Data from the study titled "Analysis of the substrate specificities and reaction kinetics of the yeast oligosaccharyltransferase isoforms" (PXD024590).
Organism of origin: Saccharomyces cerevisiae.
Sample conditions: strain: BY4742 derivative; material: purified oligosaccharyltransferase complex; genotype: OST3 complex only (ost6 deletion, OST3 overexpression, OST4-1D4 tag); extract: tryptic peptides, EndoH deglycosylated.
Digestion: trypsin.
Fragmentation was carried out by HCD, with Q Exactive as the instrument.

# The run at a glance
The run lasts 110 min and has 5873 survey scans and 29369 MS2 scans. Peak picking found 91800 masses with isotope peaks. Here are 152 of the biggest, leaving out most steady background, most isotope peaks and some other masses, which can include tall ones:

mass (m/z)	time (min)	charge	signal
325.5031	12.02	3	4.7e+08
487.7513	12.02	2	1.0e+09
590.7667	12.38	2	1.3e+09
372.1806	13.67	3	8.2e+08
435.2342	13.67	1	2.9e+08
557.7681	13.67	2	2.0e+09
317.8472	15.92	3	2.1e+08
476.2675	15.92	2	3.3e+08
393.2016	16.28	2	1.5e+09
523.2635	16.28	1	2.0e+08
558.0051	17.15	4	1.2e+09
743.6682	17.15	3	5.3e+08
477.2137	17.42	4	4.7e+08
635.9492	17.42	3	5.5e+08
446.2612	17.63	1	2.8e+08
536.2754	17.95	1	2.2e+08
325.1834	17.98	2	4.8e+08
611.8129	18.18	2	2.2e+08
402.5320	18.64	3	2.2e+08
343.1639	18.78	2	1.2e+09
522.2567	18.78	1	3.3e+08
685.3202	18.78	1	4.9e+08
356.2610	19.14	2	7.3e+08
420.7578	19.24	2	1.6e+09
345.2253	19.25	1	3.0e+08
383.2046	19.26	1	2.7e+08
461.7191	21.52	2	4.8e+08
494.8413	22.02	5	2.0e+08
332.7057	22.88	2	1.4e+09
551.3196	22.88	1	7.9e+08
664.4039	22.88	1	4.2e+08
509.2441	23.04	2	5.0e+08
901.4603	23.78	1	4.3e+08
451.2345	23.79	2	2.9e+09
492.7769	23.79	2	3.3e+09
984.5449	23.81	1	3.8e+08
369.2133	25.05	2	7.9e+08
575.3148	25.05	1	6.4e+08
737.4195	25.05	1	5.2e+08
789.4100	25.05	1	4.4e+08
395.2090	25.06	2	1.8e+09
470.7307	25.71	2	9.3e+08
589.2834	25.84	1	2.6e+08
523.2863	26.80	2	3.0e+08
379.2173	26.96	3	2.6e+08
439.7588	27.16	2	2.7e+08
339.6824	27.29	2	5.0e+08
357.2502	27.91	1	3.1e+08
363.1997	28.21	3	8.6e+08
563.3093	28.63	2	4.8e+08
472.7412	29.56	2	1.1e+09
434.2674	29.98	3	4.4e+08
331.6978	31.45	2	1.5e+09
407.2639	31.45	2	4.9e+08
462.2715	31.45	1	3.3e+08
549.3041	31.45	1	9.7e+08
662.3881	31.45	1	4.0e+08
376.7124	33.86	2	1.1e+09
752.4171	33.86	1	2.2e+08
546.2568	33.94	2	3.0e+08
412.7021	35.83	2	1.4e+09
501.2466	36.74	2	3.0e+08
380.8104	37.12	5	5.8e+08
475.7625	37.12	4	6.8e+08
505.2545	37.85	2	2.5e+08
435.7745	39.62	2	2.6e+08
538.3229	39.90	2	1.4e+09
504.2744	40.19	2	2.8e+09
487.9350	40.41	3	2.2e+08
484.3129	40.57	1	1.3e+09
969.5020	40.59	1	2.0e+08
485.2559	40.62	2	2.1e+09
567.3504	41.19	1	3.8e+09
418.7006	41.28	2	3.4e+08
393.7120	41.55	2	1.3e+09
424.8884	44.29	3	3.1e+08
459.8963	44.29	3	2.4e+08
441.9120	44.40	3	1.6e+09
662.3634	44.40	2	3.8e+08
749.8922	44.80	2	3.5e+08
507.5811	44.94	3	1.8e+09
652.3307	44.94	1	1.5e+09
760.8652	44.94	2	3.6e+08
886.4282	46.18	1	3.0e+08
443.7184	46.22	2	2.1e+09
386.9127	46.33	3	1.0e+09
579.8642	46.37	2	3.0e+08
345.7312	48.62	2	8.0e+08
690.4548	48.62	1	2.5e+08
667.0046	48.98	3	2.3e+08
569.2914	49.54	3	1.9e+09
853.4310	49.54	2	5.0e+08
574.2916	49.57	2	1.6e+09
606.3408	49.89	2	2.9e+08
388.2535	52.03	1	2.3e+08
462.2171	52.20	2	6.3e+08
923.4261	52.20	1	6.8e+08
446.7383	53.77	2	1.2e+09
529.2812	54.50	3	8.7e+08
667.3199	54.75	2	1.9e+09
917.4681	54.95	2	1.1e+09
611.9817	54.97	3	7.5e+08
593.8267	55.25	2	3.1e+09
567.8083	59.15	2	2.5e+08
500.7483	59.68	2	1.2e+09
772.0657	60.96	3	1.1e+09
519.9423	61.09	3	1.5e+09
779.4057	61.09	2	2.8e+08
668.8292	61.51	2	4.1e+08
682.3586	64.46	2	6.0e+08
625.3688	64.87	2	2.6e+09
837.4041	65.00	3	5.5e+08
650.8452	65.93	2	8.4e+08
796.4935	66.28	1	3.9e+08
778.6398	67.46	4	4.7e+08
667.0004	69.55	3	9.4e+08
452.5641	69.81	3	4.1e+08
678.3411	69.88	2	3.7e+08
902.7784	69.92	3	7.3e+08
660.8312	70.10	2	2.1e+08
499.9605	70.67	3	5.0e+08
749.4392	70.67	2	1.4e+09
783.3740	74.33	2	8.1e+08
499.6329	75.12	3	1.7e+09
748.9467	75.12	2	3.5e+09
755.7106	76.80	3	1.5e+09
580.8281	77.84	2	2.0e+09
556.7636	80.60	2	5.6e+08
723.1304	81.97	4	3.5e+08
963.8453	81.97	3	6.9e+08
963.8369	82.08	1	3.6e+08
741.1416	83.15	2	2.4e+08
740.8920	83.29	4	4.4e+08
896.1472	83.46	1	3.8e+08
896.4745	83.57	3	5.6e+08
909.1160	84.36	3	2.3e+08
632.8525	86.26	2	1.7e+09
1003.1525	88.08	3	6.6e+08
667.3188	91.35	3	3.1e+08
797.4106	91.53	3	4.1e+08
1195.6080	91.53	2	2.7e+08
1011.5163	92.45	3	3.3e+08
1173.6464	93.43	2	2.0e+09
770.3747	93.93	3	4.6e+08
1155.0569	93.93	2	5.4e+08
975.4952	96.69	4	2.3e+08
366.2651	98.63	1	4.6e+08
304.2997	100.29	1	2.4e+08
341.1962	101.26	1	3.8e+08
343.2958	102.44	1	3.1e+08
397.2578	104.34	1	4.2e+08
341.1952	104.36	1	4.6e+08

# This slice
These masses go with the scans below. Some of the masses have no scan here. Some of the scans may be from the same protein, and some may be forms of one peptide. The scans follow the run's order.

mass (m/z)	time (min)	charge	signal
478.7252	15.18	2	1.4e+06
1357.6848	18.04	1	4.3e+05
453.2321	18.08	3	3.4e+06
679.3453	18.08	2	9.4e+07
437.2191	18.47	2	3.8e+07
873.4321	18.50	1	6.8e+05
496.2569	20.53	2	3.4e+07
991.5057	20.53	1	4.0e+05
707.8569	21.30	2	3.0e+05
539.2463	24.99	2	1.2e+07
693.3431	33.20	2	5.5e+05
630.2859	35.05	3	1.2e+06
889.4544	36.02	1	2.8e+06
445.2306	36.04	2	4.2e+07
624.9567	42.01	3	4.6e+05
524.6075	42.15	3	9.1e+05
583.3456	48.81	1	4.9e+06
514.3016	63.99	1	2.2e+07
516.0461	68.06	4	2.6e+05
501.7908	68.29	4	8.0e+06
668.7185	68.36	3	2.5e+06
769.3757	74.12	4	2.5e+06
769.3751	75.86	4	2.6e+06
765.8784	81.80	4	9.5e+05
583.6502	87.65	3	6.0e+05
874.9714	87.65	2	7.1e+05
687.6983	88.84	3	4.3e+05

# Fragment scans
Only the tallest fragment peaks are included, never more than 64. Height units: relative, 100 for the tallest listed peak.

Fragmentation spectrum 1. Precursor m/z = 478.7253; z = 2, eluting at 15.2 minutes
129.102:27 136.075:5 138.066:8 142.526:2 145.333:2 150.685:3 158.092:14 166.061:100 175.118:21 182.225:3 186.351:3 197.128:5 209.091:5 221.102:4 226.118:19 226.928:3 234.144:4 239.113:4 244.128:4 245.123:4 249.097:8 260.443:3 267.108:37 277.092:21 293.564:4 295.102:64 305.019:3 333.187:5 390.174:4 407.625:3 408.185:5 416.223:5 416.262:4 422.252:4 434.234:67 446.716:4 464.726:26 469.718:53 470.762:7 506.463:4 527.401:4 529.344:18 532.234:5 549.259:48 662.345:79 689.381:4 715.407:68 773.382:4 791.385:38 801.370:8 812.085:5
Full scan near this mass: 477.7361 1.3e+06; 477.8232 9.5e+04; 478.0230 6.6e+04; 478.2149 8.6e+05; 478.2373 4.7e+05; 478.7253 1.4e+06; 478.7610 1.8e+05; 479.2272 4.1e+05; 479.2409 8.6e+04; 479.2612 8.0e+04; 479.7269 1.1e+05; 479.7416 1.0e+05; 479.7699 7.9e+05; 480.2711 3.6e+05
Peptide call: (+27.99)-HELDTASR
Match confidence: 0.90
Lower-ranked matches: -
Source protein: Nucleoporin NUP57 (NUP57, P48837)
Explained peaks:
* 138.066 = a1
* 158.092 = y1-NH3
* 166.061 = b1
* 175.118 = y1
* 245.123 = y2-NH3
* 267.108 = a2
* 277.092 = b2-H2O
* 295.102 = b2
* 333.187 = y3
* 390.174 = b3-H2O
* 408.185 = b3
* 416.223 = y4-H2O
* 434.234 = y4
* 469.718 = precursor-H2O^2
* 532.234 = y5-NH3
* 549.259 = y5
* 662.345 = y6
* 773.382 = y7-H2O
* 791.385 = y7

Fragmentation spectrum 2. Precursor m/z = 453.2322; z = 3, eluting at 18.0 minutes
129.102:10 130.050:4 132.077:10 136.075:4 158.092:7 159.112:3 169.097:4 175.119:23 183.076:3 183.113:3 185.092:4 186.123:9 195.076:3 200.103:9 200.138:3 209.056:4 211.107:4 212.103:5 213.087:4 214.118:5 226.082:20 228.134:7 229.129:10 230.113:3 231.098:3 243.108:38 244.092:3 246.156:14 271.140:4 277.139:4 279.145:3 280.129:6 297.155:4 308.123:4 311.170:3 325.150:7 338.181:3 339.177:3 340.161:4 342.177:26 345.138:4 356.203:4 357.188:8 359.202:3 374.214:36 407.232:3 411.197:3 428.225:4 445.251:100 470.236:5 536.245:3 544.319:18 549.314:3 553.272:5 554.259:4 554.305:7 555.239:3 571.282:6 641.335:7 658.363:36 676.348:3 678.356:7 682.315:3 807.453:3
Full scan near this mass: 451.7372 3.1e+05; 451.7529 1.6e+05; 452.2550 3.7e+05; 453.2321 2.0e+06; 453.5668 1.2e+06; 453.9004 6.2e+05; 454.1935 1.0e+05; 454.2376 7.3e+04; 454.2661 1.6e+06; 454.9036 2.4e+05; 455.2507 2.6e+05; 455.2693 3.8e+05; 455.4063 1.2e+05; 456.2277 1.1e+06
Peptide call: NQVQTENVAQAR
Match confidence: 0.99
Lower-ranked matches: -
Source protein: Nucleoporin NUP57 (NUP57, P48837)
Explained peaks:
* 158.092 = y1-NH3
* 175.119 = y1
* 186.123 = int NV-CO
* 200.103 = int AQ
* 200.138 = int QV-CO
* 212.103 = int QT-H2O
* 213.087 = int TE-H2O
* 214.118 = int NV
* 226.082 = b2-NH3
* 228.134 = int QV
* 229.129 = y2-NH3
* 230.113 = int QT
* 231.098 = int TE
* 243.108 = b2
* 244.092 = int EN
* 246.156 = y2
* 271.140 = int AQA
* 325.150 = b3-NH3
* 342.177 = b3
* 345.138 = int TEN
* 356.203 = y3-H2O
* 357.188 = y3-NH3
* 374.214 = y3
* 428.225 = y4-NH3
* 445.251 = y4
* 470.236 = b4
* 544.319 = y5
* 553.272 = b5-H2O
* 554.259 = b5-NH3
* 571.282 = b5
* 641.335 = y6-NH3
* 658.363 = y6
* 682.315 = b6-H2O

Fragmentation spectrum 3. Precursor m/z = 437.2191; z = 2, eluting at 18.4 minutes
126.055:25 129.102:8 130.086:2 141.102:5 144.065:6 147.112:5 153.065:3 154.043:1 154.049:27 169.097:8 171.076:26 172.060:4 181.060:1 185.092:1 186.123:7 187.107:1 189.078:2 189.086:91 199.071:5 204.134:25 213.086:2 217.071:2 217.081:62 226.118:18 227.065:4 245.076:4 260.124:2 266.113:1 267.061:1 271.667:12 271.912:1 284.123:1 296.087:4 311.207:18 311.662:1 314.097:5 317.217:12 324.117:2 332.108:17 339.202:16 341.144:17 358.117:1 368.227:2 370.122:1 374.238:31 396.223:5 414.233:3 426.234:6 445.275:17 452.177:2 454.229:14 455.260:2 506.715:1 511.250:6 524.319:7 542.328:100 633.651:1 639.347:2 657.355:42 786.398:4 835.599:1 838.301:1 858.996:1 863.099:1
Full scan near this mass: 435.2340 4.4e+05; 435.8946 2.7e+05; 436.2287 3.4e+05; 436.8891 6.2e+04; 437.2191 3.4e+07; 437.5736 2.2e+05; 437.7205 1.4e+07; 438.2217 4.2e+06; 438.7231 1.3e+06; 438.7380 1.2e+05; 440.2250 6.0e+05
Peptide call: SEDPAGLGK
Match confidence: 0.99
Lower-ranked matches: -
Source protein: Nucleoporin NUP57 (NUP57, P48837)
Explained peaks:
* 129.102 = y1-H2O
* 130.086 = y1-NH3
* 141.102 = int PA-CO
* 147.112 = y1
* 169.097 = int PA
* 185.092 = int DP-CO
* 186.123 = y2-H2O
* 187.107 = y2-NH3
* 189.086 = a2
* 199.071 = b2-H2O
* 204.134 = y2
* 213.086 = int DP
* 217.081 = b2
* 226.118 = int PAG
* 227.065 = int ED-H2O
* 245.076 = int ED
* 271.667 = y6^2
* 284.123 = int DPA
* 314.097 = b3-H2O
* 317.217 = y3
* 332.108 = b3
* 339.202 = int PAGL
* 341.144 = int DPAG
* 374.238 = y4
* 396.223 = int PAGLG
* 445.275 = y5
* 542.328 = y6
* 639.347 = y7-H2O
* 657.355 = y7
* 786.398 = y8

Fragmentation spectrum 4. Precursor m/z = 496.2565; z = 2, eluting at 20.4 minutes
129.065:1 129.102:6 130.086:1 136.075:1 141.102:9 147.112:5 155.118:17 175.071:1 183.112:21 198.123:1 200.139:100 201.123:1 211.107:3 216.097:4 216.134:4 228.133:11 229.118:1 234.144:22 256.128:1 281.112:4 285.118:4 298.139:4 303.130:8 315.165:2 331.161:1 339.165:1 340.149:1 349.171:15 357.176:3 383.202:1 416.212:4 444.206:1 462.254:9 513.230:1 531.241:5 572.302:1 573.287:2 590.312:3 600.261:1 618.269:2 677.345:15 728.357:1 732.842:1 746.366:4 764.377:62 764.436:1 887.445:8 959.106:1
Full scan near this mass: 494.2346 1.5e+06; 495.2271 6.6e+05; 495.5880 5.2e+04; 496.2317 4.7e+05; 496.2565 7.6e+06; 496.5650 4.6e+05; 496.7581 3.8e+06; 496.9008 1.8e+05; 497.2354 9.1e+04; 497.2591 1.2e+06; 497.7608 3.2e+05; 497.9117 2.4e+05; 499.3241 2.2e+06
Peptide call: NISSQLDSK
Match confidence: 0.99
Lower-ranked matches: -
Source protein: Nucleoporin NUP57 (NUP57, P48837)
Explained peaks:
* 129.102 = y1-H2O
* 130.086 = y1-NH3
* 147.112 = y1
* 175.071 = int SS
* 183.112 = int IS-H2O
* 200.139 = a2
* 201.123 = int IS
* 211.107 = b2-NH3
* 216.097 = int SQ
* 216.134 = y2-H2O
* 228.133 = b2
* 229.118 = int LD
* 234.144 = y2
* 285.118 = int SSQ-H2O
* 298.139 = b3-NH3
* 303.130 = int SSQ
* 315.165 = b3
* 331.161 = y3-H2O
* 349.171 = y3
* 357.176 = int QLD
* 416.212 = int ISSQ
* 444.206 = int SQLD
* 462.254 = y4
* 513.230 = b5-NH3
* 572.302 = y5-H2O
* 573.287 = y5-NH3
* 590.312 = y5
* 677.345 = y6
* 746.366 = y7-H2O
* 764.377 = y7

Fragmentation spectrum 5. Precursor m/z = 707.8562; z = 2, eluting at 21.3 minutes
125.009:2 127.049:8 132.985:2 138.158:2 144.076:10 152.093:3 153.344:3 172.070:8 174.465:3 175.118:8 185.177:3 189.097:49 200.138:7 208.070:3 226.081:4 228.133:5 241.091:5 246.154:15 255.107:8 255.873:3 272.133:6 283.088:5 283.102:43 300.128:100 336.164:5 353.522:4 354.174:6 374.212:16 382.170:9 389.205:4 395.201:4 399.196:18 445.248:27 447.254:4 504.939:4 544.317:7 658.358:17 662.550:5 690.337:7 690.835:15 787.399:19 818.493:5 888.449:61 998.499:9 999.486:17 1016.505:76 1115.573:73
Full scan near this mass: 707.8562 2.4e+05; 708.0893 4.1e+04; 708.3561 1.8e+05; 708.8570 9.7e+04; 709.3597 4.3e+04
Relative to scan 2, this peptide measures about 57.02 Da heavier. Shared peaks include that scan's y1, y2, y3, y4, y5 and y6. Moved by the same mass: scan 2's b2 to 300.128, b3 to 399.196.
Peptide call: (+57.02)-NQVQTENVAQAR
Match confidence: 0.85
Lower-ranked matches: -
Source protein: Nucleoporin NUP57 (NUP57, P48837)
Explained peaks:
* 144.076 = a1
* 172.070 = b1
* 175.118 = y1
* 200.138 = int QV-CO
* 228.133 = int QV
* 246.154 = y2
* 272.133 = a2
* 283.102 = b2-NH3
* 300.128 = b2
* 374.212 = y3
* 382.170 = b3-NH3
* 399.196 = b3
* 445.248 = y4
* 544.317 = y5
* 658.358 = y6
* 787.399 = y7
* 888.449 = y8
* 998.499 = y9-H2O
* 999.486 = y9-NH3
* 1016.505 = y9
* 1115.573 = y10

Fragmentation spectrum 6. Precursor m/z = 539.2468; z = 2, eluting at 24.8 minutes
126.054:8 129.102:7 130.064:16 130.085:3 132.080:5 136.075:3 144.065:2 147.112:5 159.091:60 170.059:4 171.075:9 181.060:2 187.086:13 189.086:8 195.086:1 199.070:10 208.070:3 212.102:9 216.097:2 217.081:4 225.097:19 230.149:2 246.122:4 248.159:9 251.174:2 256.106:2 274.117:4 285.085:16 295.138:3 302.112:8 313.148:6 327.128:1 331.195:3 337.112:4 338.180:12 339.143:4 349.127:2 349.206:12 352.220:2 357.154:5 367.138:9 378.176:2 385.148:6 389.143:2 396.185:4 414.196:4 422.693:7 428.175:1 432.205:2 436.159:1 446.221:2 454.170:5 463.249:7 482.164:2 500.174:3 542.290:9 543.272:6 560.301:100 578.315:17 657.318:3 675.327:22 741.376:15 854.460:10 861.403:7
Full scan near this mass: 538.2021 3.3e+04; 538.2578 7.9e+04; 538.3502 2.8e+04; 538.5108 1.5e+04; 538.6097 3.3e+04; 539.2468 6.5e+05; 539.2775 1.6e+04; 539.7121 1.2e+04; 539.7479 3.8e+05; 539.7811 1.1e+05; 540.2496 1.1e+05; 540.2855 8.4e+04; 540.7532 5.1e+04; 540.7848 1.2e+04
Peptide call: ESWDPNTTK
Match confidence: 0.99
Lower-ranked matches: -
Source protein: Nucleoporin NUP57 (NUP57, P48837)
Explained peaks:
* 129.102 = y1-H2O
* 130.085 = y1-NH3
* 147.112 = y1
* 159.091 = imm W
* 189.086 = a2
* 199.070 = b2-H2O
* 212.102 = int PN
* 216.097 = int NT
* 217.081 = b2
* 230.149 = y2-H2O
* 246.122 = int SW-CO
* 248.159 = y2
* 256.106 = int SW-H2O
* 274.117 = int SW
* 295.138 = int PNT-H2O
* 302.112 = int WD
* 313.148 = int PNT
* 327.128 = int DPN
* 331.195 = y3-H2O
* 349.206 = y3
* 385.148 = b3-H2O
* 389.143 = int SWD
* 414.196 = int PNTT
* 422.693 = y7-NH3^2
* 428.175 = int DPNT
* 446.221 = y4-NH3
* 463.249 = y4
* 500.174 = b4-H2O
* 542.290 = y5-H2O
* 543.272 = y5-NH3
* 560.301 = y5
* 657.318 = y6-H2O
* 675.327 = y6
* 861.403 = y7

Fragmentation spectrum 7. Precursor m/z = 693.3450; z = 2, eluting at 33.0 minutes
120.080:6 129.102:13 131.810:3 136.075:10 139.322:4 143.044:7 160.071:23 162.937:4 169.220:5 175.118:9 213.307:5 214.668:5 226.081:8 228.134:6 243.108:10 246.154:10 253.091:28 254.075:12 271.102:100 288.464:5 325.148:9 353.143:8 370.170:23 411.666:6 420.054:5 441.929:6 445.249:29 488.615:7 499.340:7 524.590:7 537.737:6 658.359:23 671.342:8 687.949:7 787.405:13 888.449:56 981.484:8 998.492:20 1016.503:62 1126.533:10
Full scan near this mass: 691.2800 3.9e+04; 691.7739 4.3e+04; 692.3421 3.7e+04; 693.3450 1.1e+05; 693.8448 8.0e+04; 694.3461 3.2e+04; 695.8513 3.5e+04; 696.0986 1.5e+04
Compared with scan 2, the neutral mass is about 28.00 Da heavier. Shared peaks include that scan's y1, y2, y4 and y6. Moved by the same mass: scan 2's b2 to 271.102, b3 to 370.170.
Peptide call: (+27.99)-NQVQTENVAQAR
Match confidence: 0.80
Lower-ranked matches: -
Source protein: Nucleoporin NUP57 (NUP57, P48837), if the peptide is right
Explained peaks:
* 143.044 = b1
* 175.118 = y1
* 228.134 = int QV
* 243.108 = a2
* 246.154 = y2
* 253.091 = b2-H2O
* 254.075 = b2-NH3
* 271.102 = b2
* 353.143 = b3-NH3
* 370.170 = b3
* 445.249 = y4
* 658.359 = y6
* 787.405 = y7
* 888.449 = y8
* 998.492 = y9-H2O
* 1016.503 = y9

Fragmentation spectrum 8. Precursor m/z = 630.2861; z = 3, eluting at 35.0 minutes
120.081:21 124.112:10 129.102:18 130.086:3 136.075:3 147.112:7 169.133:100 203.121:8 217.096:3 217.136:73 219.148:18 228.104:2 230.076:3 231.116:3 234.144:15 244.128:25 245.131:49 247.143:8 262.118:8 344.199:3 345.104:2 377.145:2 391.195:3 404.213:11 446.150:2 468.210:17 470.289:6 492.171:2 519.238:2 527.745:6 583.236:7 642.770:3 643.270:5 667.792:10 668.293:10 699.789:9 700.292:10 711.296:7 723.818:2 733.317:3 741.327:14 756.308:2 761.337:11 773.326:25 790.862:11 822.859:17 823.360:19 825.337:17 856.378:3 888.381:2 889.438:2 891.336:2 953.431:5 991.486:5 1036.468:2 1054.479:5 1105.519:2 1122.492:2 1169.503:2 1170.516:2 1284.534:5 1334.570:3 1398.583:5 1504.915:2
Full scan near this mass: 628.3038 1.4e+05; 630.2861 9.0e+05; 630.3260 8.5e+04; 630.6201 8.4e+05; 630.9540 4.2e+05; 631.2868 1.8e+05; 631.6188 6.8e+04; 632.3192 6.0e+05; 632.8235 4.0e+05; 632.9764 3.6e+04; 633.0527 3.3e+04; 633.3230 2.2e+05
Peptide call: LMVFNDDTKNQDSM(+15.99)SK
Match confidence: 0.99
Lower-ranked matches: -
Source protein: Nucleoporin NUP57 (NUP57, P48837)
Explained peaks:
* 120.081 = imm F
* 129.102 = y1-H2O
* 130.086 = y1-NH3
* 147.112 = y1
* 203.121 = int MV-CO
* 217.136 = a2
* 219.148 = int VF-CO
* 230.076 = int ND
* 231.116 = int MV
* 234.144 = y2
* 245.131 = b2
* 247.143 = int VF
* 262.118 = int FN
* 344.199 = b3
* 345.104 = int NDD
* 377.145 = int FND
* 404.213 = y4-CH4SO
* 446.150 = int NDDT
* 468.210 = y4
* 492.171 = int FNDD
* 519.238 = y5-CH4SO
* 527.745 = y9^2
* 583.236 = y5
* 642.770 = y11^2
* 667.792 = y12-CH4SO^2
* 668.293 = y12-CH4SO^2 iso1
* 699.789 = y12^2
* 700.292 = y12^2 iso1
* 711.296 = y6
* 741.327 = y13-CH4SO^2
* 761.337 = y7-CH4SO
* 773.326 = y13^2
* 790.862 = y14-CH4SO^2
* 822.859 = y14^2
* 823.360 = y14^2 iso1
* 825.337 = y7
* 856.378 = y15-CH4SO^2
* 888.381 = y15^2
* 889.438 = y8-CH4SO
* 953.431 = y8
* 1036.468 = y9-H2O
* 1054.479 = y9
* 1169.503 = y10
* 1170.516 = y10 iso1
* 1284.534 = y11
* 1334.570 = y12-CH4SO
* 1398.583 = y12

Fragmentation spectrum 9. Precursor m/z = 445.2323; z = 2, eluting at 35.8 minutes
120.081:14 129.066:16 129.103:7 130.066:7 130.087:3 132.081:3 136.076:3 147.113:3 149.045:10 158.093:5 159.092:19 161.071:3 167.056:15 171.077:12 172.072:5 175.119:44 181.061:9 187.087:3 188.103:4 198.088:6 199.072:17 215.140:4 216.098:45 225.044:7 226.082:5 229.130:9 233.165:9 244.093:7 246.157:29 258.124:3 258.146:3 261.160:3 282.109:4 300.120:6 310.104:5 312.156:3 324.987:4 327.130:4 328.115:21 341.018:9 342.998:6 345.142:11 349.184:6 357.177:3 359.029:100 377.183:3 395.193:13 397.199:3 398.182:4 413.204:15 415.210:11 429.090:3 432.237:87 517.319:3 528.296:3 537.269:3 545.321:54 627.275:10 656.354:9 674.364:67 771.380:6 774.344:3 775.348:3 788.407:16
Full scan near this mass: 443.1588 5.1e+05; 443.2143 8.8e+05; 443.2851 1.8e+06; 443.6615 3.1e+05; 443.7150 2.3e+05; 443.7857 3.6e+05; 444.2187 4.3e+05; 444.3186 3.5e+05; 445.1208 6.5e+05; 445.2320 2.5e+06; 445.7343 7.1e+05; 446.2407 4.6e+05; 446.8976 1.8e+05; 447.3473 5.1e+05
Peptide call: TNELWAR
Match confidence: 0.99
Lower-ranked matches: -
Source protein: Nucleoporin NUP57 (NUP57, P48837)
Explained peaks:
* 158.093 = y1-NH3
* 159.092 = imm W
* 175.119 = y1
* 188.103 = a2
* 198.088 = b2-H2O
* 199.072 = b2-NH3
* 216.098 = b2
* 226.082 = int NE-H2O
* 229.130 = y2-NH3
* 244.093 = int NE
* 246.157 = y2
* 258.124 = int WA
* 327.130 = b3-H2O
* 328.115 = b3-NH3
* 345.142 = b3
* 357.177 = int NEL
* 415.210 = y3-NH3
* 432.237 = y3
* 528.296 = y4-NH3
* 545.321 = y4
* 627.275 = b5-NH3
* 656.354 = y5-H2O
* 674.364 = y5
* 771.380 = y6-NH3
* 788.407 = y6

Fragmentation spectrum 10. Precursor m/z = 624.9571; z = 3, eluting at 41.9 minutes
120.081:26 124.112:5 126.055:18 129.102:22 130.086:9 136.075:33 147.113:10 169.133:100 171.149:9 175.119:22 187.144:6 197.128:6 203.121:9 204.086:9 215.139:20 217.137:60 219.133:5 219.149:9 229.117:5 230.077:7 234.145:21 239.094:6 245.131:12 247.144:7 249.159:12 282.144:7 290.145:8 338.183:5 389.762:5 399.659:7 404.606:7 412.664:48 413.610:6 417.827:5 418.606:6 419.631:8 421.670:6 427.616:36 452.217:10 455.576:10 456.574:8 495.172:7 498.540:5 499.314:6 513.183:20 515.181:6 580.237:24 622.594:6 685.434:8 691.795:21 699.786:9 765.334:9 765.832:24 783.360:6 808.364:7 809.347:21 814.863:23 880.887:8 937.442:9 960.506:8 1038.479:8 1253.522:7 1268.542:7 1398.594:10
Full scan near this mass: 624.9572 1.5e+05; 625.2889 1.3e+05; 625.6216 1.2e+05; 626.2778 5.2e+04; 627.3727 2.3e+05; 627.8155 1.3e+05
Against scan 8, the neutral mass is about 15.99 Da lighter. Recurring here: that scan's b2, y1 and y2. Moved by the same mass: that scan's y4 to 452.217, y7 to 809.347, y8 to 937.442, y9 to 1038.479, y11 to 1268.542.
Peptide call: LMVFNDDTKNQDSMSK
Match confidence: 0.99
Lower-ranked matches: -
Source protein: Nucleoporin NUP57 (NUP57, P48837)
Explained peaks:
* 120.081 = imm F
* 129.102 = y1-H2O
* 130.086 = y1-NH3
* 147.113 = y1
* 217.137 = a2
* 234.145 = y2
* 245.131 = b2
* 452.217 = y4
* 691.795 = y12^2
* 765.334 = y13^2
* 809.347 = y7
* 814.863 = y14^2
* 937.442 = y8
* 1038.479 = y9
* 1268.542 = y11

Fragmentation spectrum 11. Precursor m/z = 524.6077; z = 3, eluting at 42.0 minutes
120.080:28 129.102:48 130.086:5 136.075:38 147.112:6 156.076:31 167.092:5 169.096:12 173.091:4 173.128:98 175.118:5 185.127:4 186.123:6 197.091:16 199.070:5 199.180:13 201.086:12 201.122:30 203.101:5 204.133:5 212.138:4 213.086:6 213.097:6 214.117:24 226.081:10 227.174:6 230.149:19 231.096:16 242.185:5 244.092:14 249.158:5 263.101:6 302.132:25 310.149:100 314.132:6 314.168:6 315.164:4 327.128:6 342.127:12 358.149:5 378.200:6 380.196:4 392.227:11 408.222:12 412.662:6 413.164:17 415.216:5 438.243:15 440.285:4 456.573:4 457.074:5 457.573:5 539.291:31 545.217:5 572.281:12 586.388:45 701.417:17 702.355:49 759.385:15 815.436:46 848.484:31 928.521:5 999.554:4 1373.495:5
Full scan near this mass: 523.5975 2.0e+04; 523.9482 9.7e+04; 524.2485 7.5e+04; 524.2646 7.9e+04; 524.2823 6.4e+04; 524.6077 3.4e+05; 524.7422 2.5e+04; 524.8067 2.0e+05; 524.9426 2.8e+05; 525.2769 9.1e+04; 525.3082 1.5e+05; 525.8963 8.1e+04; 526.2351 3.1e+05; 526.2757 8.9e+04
Peptide call: VNETEAILYTKPGH
Match confidence: 0.99
Lower-ranked matches: -
Source protein: Nucleoporin NUP57 (NUP57, P48837)
Explained peaks:
* 136.075 = imm Y
* 156.076 = y1
* 186.123 = a2
* 197.091 = b2-NH3
* 213.097 = y2
* 214.117 = b2
* 302.132 = int TEA
* 310.149 = y3
* 314.168 = int EAI
* 315.164 = a3
* 378.200 = int LYT
* 408.222 = y7^2
* 415.216 = int TEAI
* 438.243 = y4
* 539.291 = y5
* 702.355 = y6
* 815.436 = y7
* 928.521 = y8
* 999.554 = y9

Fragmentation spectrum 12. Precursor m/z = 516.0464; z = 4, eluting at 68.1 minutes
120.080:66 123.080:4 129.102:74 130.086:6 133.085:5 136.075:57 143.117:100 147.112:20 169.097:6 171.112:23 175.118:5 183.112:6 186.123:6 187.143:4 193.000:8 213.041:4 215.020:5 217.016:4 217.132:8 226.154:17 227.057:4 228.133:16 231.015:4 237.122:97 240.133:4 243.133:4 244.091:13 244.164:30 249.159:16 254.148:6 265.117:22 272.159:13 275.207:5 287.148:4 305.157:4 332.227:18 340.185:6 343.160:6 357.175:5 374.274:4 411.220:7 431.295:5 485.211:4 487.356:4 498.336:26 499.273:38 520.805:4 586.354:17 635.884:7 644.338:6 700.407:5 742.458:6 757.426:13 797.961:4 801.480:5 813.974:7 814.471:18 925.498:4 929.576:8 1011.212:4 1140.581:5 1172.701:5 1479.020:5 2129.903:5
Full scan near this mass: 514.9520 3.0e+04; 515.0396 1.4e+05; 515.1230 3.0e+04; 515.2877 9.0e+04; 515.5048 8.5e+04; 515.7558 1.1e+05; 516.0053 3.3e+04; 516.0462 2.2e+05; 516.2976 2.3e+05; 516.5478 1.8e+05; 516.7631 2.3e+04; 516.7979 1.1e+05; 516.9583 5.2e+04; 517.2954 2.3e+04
Peptide call: GITYLNEVLEKDAAIVK(+57.02)K
Match confidence: 0.55
Lower-ranked matches: GITYLNEVLEKD(+57.02)AAIVKK (0.15)
The fragments leave the site open.
Source protein: Nucleoporin NUP57 (NUP57, P48837), if the peptide is right
Explained peaks, taking the likeliest candidate:
* 129.102 = y1-H2O
* 130.086 = y1-NH3
* 136.075 = imm Y
* 143.117 = a2
* 147.112 = y1
* 171.112 = b2
* 244.164 = a3
* 254.148 = b3-H2O
* 272.159 = b3
* 332.227 = y2
* 343.160 = int NEV
* 357.175 = int LNE
* 431.295 = y3
* 520.805 = y9-H2O^2
* 586.354 = y10^2
* 635.884 = y11^2
* 644.338 = b6-H2O
* 700.407 = y12^2
* 757.426 = y13^2
* 801.480 = y7
* 813.974 = y14^2
* 929.576 = y8

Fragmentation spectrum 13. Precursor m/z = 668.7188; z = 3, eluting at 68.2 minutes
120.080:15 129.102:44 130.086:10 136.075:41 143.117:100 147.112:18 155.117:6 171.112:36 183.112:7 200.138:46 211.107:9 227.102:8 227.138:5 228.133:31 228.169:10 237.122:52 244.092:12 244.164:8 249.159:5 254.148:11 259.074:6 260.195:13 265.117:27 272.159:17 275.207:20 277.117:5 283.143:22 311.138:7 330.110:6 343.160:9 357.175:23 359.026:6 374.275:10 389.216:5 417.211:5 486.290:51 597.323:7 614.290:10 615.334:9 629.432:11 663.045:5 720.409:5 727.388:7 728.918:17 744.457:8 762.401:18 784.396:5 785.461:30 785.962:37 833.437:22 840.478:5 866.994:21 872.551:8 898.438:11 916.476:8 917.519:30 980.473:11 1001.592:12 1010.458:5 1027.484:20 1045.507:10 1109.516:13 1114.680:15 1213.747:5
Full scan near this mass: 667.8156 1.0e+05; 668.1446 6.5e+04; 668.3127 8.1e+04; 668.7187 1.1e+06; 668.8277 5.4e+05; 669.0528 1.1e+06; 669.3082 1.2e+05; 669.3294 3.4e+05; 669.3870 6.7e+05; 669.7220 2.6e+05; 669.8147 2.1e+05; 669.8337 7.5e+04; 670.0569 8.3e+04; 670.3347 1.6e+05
Peptide call: GITYLNEVLEKDAAIVKK
Match confidence: 0.99
Lower-ranked matches: -
Source protein: Nucleoporin NUP57 (NUP57, P48837)
Explained peaks:
* 129.102 = y1-H2O
* 130.086 = y1-NH3
* 136.075 = imm Y
* 143.117 = a2
* 147.112 = y1
* 171.112 = b2
* 228.169 = int VK
* 237.122 = int TY-CO
* 244.092 = int NE
* 244.164 = a3
* 254.148 = b3-H2O
* 265.117 = int TY
* 272.159 = b3
* 275.207 = y2
* 343.160 = int NEV
* 374.275 = y3
* 417.211 = b4-H2O
* 629.432 = y6
* 663.045 = precursor-NH3^3
* 720.409 = y13-NH3^2
* 728.918 = y13^2
* 744.457 = y7
* 785.461 = y14^2
* 785.962 = y14^2 iso1
* 866.994 = y15^2
* 872.551 = y8
* 917.519 = y16^2
* 1001.592 = y9
* 1114.680 = y10
* 1213.747 = y11
Looks chimeric with: NLEM(+15.99)AFEPEIK, 2+, precursor 668.83. Ions: b2 228.133, y2 260.195, b3 357.175, y4 486.290, y5 615.334, y6 762.401, y7 833.437, y8 980.473, y9 1109.516

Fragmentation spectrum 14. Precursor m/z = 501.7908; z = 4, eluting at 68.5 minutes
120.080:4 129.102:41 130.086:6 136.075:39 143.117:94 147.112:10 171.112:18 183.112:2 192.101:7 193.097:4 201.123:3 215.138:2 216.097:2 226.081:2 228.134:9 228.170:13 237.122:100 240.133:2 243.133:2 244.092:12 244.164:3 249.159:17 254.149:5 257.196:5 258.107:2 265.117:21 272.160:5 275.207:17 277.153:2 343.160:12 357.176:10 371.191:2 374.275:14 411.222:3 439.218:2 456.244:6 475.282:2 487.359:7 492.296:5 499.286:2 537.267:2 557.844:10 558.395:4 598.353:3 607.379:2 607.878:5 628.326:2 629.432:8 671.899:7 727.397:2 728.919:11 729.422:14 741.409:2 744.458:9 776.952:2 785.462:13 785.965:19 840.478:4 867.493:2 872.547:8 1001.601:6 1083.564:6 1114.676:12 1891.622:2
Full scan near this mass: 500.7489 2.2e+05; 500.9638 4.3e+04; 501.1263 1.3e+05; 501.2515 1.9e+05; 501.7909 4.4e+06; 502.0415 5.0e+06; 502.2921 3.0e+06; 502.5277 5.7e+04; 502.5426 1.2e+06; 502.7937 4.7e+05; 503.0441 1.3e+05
Same neutral mass as scan 13, at another charge and at about the same time. Recurring here: scan 13's y3, y6, y7, y8, y9, y10, y13^2 and y14^2.
Peptide call: GITYLNEVLEKDAAIVKK
Match confidence: 0.99
Lower-ranked matches: -
Source protein: Nucleoporin NUP57 (NUP57, P48837)
Explained peaks:
* 129.102 = y1-H2O
* 130.086 = y1-NH3
* 136.075 = imm Y
* 143.117 = a2
* 147.112 = y1
* 171.112 = b2
* 215.138 = int IT
* 216.097 = int NE-CO
* 226.081 = int NE-H2O
* 228.134 = int LN
* 228.170 = int VK
* 237.122 = int TY-CO
* 243.133 = int LE
* 244.092 = int NE
* 244.164 = a3
* 249.159 = int YL-CO
* 254.149 = b3-H2O
* 257.196 = y2-H2O
* 258.107 = int DAA
* 265.117 = int TY
* 272.160 = b3
* 275.207 = y2
* 277.153 = int YL
* 343.160 = int NEV
* 357.176 = int LNE
* 371.191 = int DAAI
* 374.275 = y3
* 456.244 = int LNEV
* 487.359 = y4
* 492.296 = y9-H2O^2
* 557.844 = y10^2
* 558.395 = y5
* 607.379 = y11^2
* 629.432 = y6
* 671.899 = y12^2
* 728.919 = y13^2
* 729.422 = y13^2 iso1
* 744.458 = y7
* 776.952 = y14-NH3^2
* 785.462 = y14^2
* 785.965 = y14^2 iso1
* 872.547 = y8
* 1001.601 = y9
* 1114.676 = y10

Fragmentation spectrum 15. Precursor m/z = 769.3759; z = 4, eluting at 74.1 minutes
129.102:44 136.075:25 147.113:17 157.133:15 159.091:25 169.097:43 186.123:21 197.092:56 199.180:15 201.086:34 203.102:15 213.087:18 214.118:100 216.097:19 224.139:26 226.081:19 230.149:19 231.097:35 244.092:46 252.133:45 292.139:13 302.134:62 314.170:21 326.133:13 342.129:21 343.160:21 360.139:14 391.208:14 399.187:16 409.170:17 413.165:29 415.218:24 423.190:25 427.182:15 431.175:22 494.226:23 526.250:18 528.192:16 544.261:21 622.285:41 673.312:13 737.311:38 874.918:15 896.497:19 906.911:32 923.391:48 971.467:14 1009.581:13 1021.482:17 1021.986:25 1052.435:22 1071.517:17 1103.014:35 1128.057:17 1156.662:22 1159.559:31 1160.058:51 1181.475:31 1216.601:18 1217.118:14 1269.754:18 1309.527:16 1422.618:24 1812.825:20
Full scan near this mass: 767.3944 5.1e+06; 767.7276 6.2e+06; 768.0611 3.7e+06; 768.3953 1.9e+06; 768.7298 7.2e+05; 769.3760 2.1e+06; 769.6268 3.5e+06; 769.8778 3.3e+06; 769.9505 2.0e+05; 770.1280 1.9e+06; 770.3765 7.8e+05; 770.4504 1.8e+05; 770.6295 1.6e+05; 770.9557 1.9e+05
Against scan 11, the neutral mass is about 1502.67 Da heavier. Recurring here: scan 11's b2. Shifted by that mass, divided by the ion's charge: scan 11's y3 to 1812.825 (y15 here), y7^2 to 1159.559 (y19^2 here).
Peptide call: VNETEAILYTKPGHVLQEEWDQAM(+15.99)EK
Match confidence: 0.99
Lower-ranked matches: -
Source protein: Nucleoporin NUP57 (NUP57, P48837)
Explained peaks:
* 129.102 = y1-H2O
* 136.075 = imm Y
* 147.113 = y1
* 159.091 = imm W
* 186.123 = a2
* 197.092 = b2-NH3
* 201.086 = int EA
* 203.102 = int ET-CO
* 213.087 = int ET-H2O
* 214.118 = b2
* 216.097 = int NE-CO
* 226.081 = int NE-H2O
* 230.149 = int TK
* 231.097 = int ET
* 244.092 = int NE
* 292.139 = int PGH
* 302.134 = int TEA
* 314.170 = int EAI
* 326.133 = b3-NH3
* 342.129 = int ETE-H2O
* 343.160 = b3
* 360.139 = int ETE
* 391.208 = int PGHV
* 415.218 = int TEAI
* 423.190 = y3
* 427.182 = b4-NH3
* 431.175 = int ETEA
* 494.226 = y4
* 622.285 = y5
* 673.312 = y6-CH4SO
* 737.311 = y6
* 874.918 = y15-CH4SO^2
* 906.911 = y15^2
* 923.391 = y7
* 1021.482 = y17^2
* 1021.986 = y17^2 iso1
* 1052.435 = y8
* 1103.014 = y18^2
* 1159.559 = y19^2
* 1160.058 = y19^2 iso1
* 1181.475 = y9
* 1309.527 = y10
* 1422.618 = y11
* 1812.825 = y15

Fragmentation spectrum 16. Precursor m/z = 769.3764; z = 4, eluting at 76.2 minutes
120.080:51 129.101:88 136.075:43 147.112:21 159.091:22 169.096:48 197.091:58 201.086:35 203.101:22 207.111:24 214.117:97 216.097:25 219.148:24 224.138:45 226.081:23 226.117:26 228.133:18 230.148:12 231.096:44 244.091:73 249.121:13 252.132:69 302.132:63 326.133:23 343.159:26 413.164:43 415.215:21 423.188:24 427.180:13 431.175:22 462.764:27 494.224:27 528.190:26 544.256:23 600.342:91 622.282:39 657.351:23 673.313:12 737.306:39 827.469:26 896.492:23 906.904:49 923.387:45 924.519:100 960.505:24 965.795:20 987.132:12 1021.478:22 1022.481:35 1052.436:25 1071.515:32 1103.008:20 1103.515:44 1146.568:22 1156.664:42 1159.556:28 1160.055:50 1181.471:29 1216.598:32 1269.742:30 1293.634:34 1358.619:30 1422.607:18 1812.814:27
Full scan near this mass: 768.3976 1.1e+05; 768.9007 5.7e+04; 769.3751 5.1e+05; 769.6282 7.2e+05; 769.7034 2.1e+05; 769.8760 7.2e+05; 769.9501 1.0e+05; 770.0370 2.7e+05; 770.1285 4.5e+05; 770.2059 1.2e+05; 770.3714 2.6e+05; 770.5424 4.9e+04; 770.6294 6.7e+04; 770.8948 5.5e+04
The same precursor as scan 15, but 2 min later. Shared peaks include that scan's y8, y9, y11, y15, y15^2, y17^2, y18^2 and y19^2.
Peptide call: VNETEAILYTKPGHVLQEEWDQAM(+15.99)EK
Match confidence: 0.99
Lower-ranked matches: -
Source protein: Nucleoporin NUP57 (NUP57, P48837)
Explained peaks:
* 129.101 = y1-H2O
* 136.075 = imm Y
* 147.112 = y1
* 159.091 = imm W
* 197.091 = b2-NH3
* 214.117 = b2
* 302.132 = int TEA
* 326.133 = b3-NH3
* 343.159 = b3
* 415.215 = int TEAI
* 423.188 = y3
* 427.180 = b4-NH3
* 431.175 = int ETEA
* 494.224 = y4
* 622.282 = y5
* 673.313 = y6-CH4SO
* 737.306 = y6
* 906.904 = y15^2
* 923.387 = y7
* 1021.478 = y17^2
* 1052.436 = y8
* 1103.008 = y18^2
* 1103.515 = y18^2 iso1
* 1159.556 = y19^2
* 1160.055 = y19^2 iso1
* 1181.471 = y9
* 1358.619 = y11-CH4SO
* 1422.607 = y11
* 1812.814 = y15

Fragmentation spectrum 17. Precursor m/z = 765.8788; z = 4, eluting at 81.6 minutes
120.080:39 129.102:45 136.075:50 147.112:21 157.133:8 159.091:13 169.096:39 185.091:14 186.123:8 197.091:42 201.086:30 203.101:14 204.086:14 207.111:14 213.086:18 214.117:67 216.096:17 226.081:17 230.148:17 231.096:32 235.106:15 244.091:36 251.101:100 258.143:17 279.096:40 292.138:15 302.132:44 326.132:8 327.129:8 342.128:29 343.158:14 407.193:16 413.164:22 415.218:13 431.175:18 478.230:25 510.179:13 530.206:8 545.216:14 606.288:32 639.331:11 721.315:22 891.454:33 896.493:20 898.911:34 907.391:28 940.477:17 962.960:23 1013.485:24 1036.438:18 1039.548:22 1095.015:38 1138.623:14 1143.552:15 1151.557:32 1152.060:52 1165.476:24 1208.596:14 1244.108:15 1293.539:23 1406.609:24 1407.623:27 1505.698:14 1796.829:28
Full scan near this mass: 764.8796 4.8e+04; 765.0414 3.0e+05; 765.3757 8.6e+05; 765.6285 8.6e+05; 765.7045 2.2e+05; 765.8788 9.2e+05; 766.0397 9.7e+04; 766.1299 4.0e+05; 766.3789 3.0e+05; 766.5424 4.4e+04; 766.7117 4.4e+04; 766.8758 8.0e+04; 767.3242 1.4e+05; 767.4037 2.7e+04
Peptide call: VNETEAILYTKPGHVLQEEWDQAMEK selected as M+2
Match confidence: 0.99
Lower-ranked matches: -
Source protein: Nucleoporin NUP57 (NUP57, P48837)
Explained peaks:
* 129.102 = y1-H2O
* 136.075 = imm Y
* 147.112 = y1
* 159.091 = imm W
* 186.123 = a2
* 197.091 = b2-NH3
* 201.086 = int EA
* 203.101 = int ET-CO
* 213.086 = int ET-H2O
* 214.117 = b2
* 216.096 = int NE-CO
* 226.081 = int NE-H2O
* 230.148 = int TK
* 231.096 = int ET
* 244.091 = int NE
* 258.143 = y2-H2O
* 292.138 = int PGH
* 302.132 = int TEA
* 326.132 = b3-NH3
* 343.158 = b3
* 407.193 = y3
* 415.218 = int TEAI
* 431.175 = int ETEA
* 478.230 = y4
* 606.288 = y5
* 721.315 = y6
* 898.911 = y15^2
* 907.391 = y7
* 962.960 = y16^2
* 1013.485 = y17^2
* 1036.438 = y8
* 1095.015 = y18^2
* 1151.557 = y19^2
* 1152.060 = y19^2 iso1
* 1165.476 = y9
* 1293.539 = y10
* 1406.609 = y11
* 1407.623 = y11 iso1
* 1505.698 = y12
* 1796.829 = y15

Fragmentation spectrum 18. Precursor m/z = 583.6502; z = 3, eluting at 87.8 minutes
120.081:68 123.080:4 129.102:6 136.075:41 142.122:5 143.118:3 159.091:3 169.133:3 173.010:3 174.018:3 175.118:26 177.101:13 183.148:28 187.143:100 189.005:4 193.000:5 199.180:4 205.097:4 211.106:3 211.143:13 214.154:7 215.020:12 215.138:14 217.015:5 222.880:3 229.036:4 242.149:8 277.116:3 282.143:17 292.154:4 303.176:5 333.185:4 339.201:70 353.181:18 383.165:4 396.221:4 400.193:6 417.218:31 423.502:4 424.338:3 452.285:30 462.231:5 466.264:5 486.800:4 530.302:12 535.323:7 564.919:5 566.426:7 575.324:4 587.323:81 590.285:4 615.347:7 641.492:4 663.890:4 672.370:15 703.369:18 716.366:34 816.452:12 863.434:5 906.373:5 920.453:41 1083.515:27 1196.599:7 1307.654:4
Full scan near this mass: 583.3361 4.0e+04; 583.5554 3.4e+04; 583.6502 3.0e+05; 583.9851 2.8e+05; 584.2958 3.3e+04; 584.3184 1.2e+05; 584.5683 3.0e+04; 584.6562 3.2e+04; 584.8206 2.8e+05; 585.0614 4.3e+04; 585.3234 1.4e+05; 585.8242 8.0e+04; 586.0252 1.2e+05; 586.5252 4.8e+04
Peptide call: TIPIQIYGFEGLNQR
Match confidence: 0.99
Lower-ranked matches: -
Source protein: Nucleoporin NUP57 (NUP57, P48837)
Explained peaks:
* 120.081 = imm F
* 136.075 = imm Y
* 175.118 = y1
* 177.101 = int GF-CO
* 183.148 = int IP-CO
* 187.143 = a2
* 205.097 = int GF
* 211.143 = int IP
* 214.154 = int IQ-CO
* 215.138 = b2
* 242.149 = int IQ
* 277.116 = int FE
* 303.176 = y2
* 339.201 = int PIQ
* 400.193 = y3-NH3
* 417.218 = y3
* 452.285 = int IPIQ
* 462.231 = int QIYG
* 530.302 = y4
* 535.323 = b5-H2O
* 587.323 = y5
* 590.285 = y10-NH3^2
* 615.347 = int PIQIY
* 672.370 = int PIQIYG
* 716.366 = y6
* 863.434 = y7
* 920.453 = y8
* 1083.515 = y9
* 1196.599 = y10

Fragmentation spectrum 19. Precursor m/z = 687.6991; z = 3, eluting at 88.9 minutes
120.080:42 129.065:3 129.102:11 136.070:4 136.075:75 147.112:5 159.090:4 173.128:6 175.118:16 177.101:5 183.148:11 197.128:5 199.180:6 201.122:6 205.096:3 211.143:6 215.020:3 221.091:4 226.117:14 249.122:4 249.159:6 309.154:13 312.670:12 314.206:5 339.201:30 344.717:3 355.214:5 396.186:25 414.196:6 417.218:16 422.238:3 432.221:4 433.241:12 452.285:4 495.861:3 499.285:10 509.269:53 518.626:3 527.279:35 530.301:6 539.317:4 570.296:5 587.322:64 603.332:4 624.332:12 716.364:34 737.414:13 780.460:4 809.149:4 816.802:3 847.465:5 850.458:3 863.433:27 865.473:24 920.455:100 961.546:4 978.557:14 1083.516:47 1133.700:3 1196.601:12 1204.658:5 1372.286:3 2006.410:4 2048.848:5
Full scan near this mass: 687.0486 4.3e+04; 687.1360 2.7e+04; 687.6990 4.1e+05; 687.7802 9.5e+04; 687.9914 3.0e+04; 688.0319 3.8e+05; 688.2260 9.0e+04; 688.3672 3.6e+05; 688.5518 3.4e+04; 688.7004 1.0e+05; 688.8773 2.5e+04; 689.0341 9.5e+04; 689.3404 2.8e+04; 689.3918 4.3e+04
Relative to scan 18, this peptide measures about 312.15 Da heavier. The peaks in common include scan 18's y3, y4, y5, y6, y7, y8, y9 and y10. Shifted by that mass: that scan's b2 to 527.279 (b5 here).
Peptide call: SPQTIPIQIYGFEGLNQR
Match confidence: 0.99
Lower-ranked matches: -
Source protein: Nucleoporin NUP57 (NUP57, P48837)
Explained peaks:
* 120.080 = imm F
* 136.075 = imm Y
* 175.118 = y1
* 177.101 = int GF-CO
* 183.148 = int IP-CO
* 205.096 = int GF
* 211.143 = int IP
* 221.091 = int YG
* 226.117 = int PQ
* 339.201 = int PIQ
* 396.186 = b4-H2O
* 414.196 = b4
* 417.218 = y3
* 432.221 = y7^2
* 452.285 = int IPIQ
* 499.285 = a5
* 509.269 = b5-H2O
* 527.279 = b5
* 530.301 = y4
* 570.296 = y5-NH3
* 587.322 = y5
* 624.332 = b6
* 716.364 = y6
* 737.414 = b7
* 847.465 = b8-H2O
* 863.433 = y7
* 865.473 = b8
* 920.455 = y8
* 978.557 = b9
* 1083.516 = y9
* 1196.601 = y10

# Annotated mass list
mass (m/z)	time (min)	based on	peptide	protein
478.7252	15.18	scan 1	(+27.99)-HELDTASR	NUP57
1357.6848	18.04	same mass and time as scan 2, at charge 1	NQVQTENVAQAR	NUP57
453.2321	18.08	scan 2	NQVQTENVAQAR	NUP57
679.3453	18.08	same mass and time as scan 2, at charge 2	NQVQTENVAQAR	NUP57
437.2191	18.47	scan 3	SEDPAGLGK	NUP57
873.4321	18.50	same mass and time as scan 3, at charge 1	SEDPAGLGK	NUP57
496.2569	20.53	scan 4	NISSQLDSK	NUP57
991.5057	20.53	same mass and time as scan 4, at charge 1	NISSQLDSK	NUP57
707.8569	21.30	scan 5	(+57.02)-NQVQTENVAQAR	NUP57
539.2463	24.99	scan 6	ESWDPNTTK	NUP57
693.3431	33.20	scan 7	(+27.99)-NQVQTENVAQAR (uncertain)	NUP57, if the peptide is right
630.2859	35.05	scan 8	LMVFNDDTKNQDSM(+15.99)SK	NUP57
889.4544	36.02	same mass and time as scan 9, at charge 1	TNELWAR	NUP57
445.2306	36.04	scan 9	TNELWAR	NUP57
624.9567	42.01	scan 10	LMVFNDDTKNQDSMSK	NUP57
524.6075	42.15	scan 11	VNETEAILYTKPGH	NUP57
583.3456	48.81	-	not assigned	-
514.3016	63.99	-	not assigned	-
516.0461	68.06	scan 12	GITYLNEVLEKDAAIVK(+57.02)K (uncertain)	NUP57, if the peptide is right
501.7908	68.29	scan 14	GITYLNEVLEKDAAIVKK	NUP57
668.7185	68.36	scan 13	GITYLNEVLEKDAAIVKK	NUP57
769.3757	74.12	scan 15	VNETEAILYTKPGHVLQEEWDQAM(+15.99)EK	NUP57
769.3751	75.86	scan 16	VNETEAILYTKPGHVLQEEWDQAM(+15.99)EK	NUP57
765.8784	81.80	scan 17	VNETEAILYTKPGHVLQEEWDQAMEK selected as M+2	NUP57
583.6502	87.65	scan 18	TIPIQIYGFEGLNQR	NUP57
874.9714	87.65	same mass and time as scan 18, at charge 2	TIPIQIYGFEGLNQR	NUP57
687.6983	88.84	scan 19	SPQTIPIQIYGFEGLNQR	NUP57

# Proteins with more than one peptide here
- Scans 1, 2, 3, 4, 5, 6, 8, 9, 10, 11, 13, 14, 15, 16, 17, 18 and 19: 12 peptides of Nucleoporin NUP57 (NUP57, P48837). These scans cover residues 297-305, 316-341, 344-373, 390-397, 447-462, 472-496 and 519-536 of its 541 residues. Scans 7 and 12 may belong here too.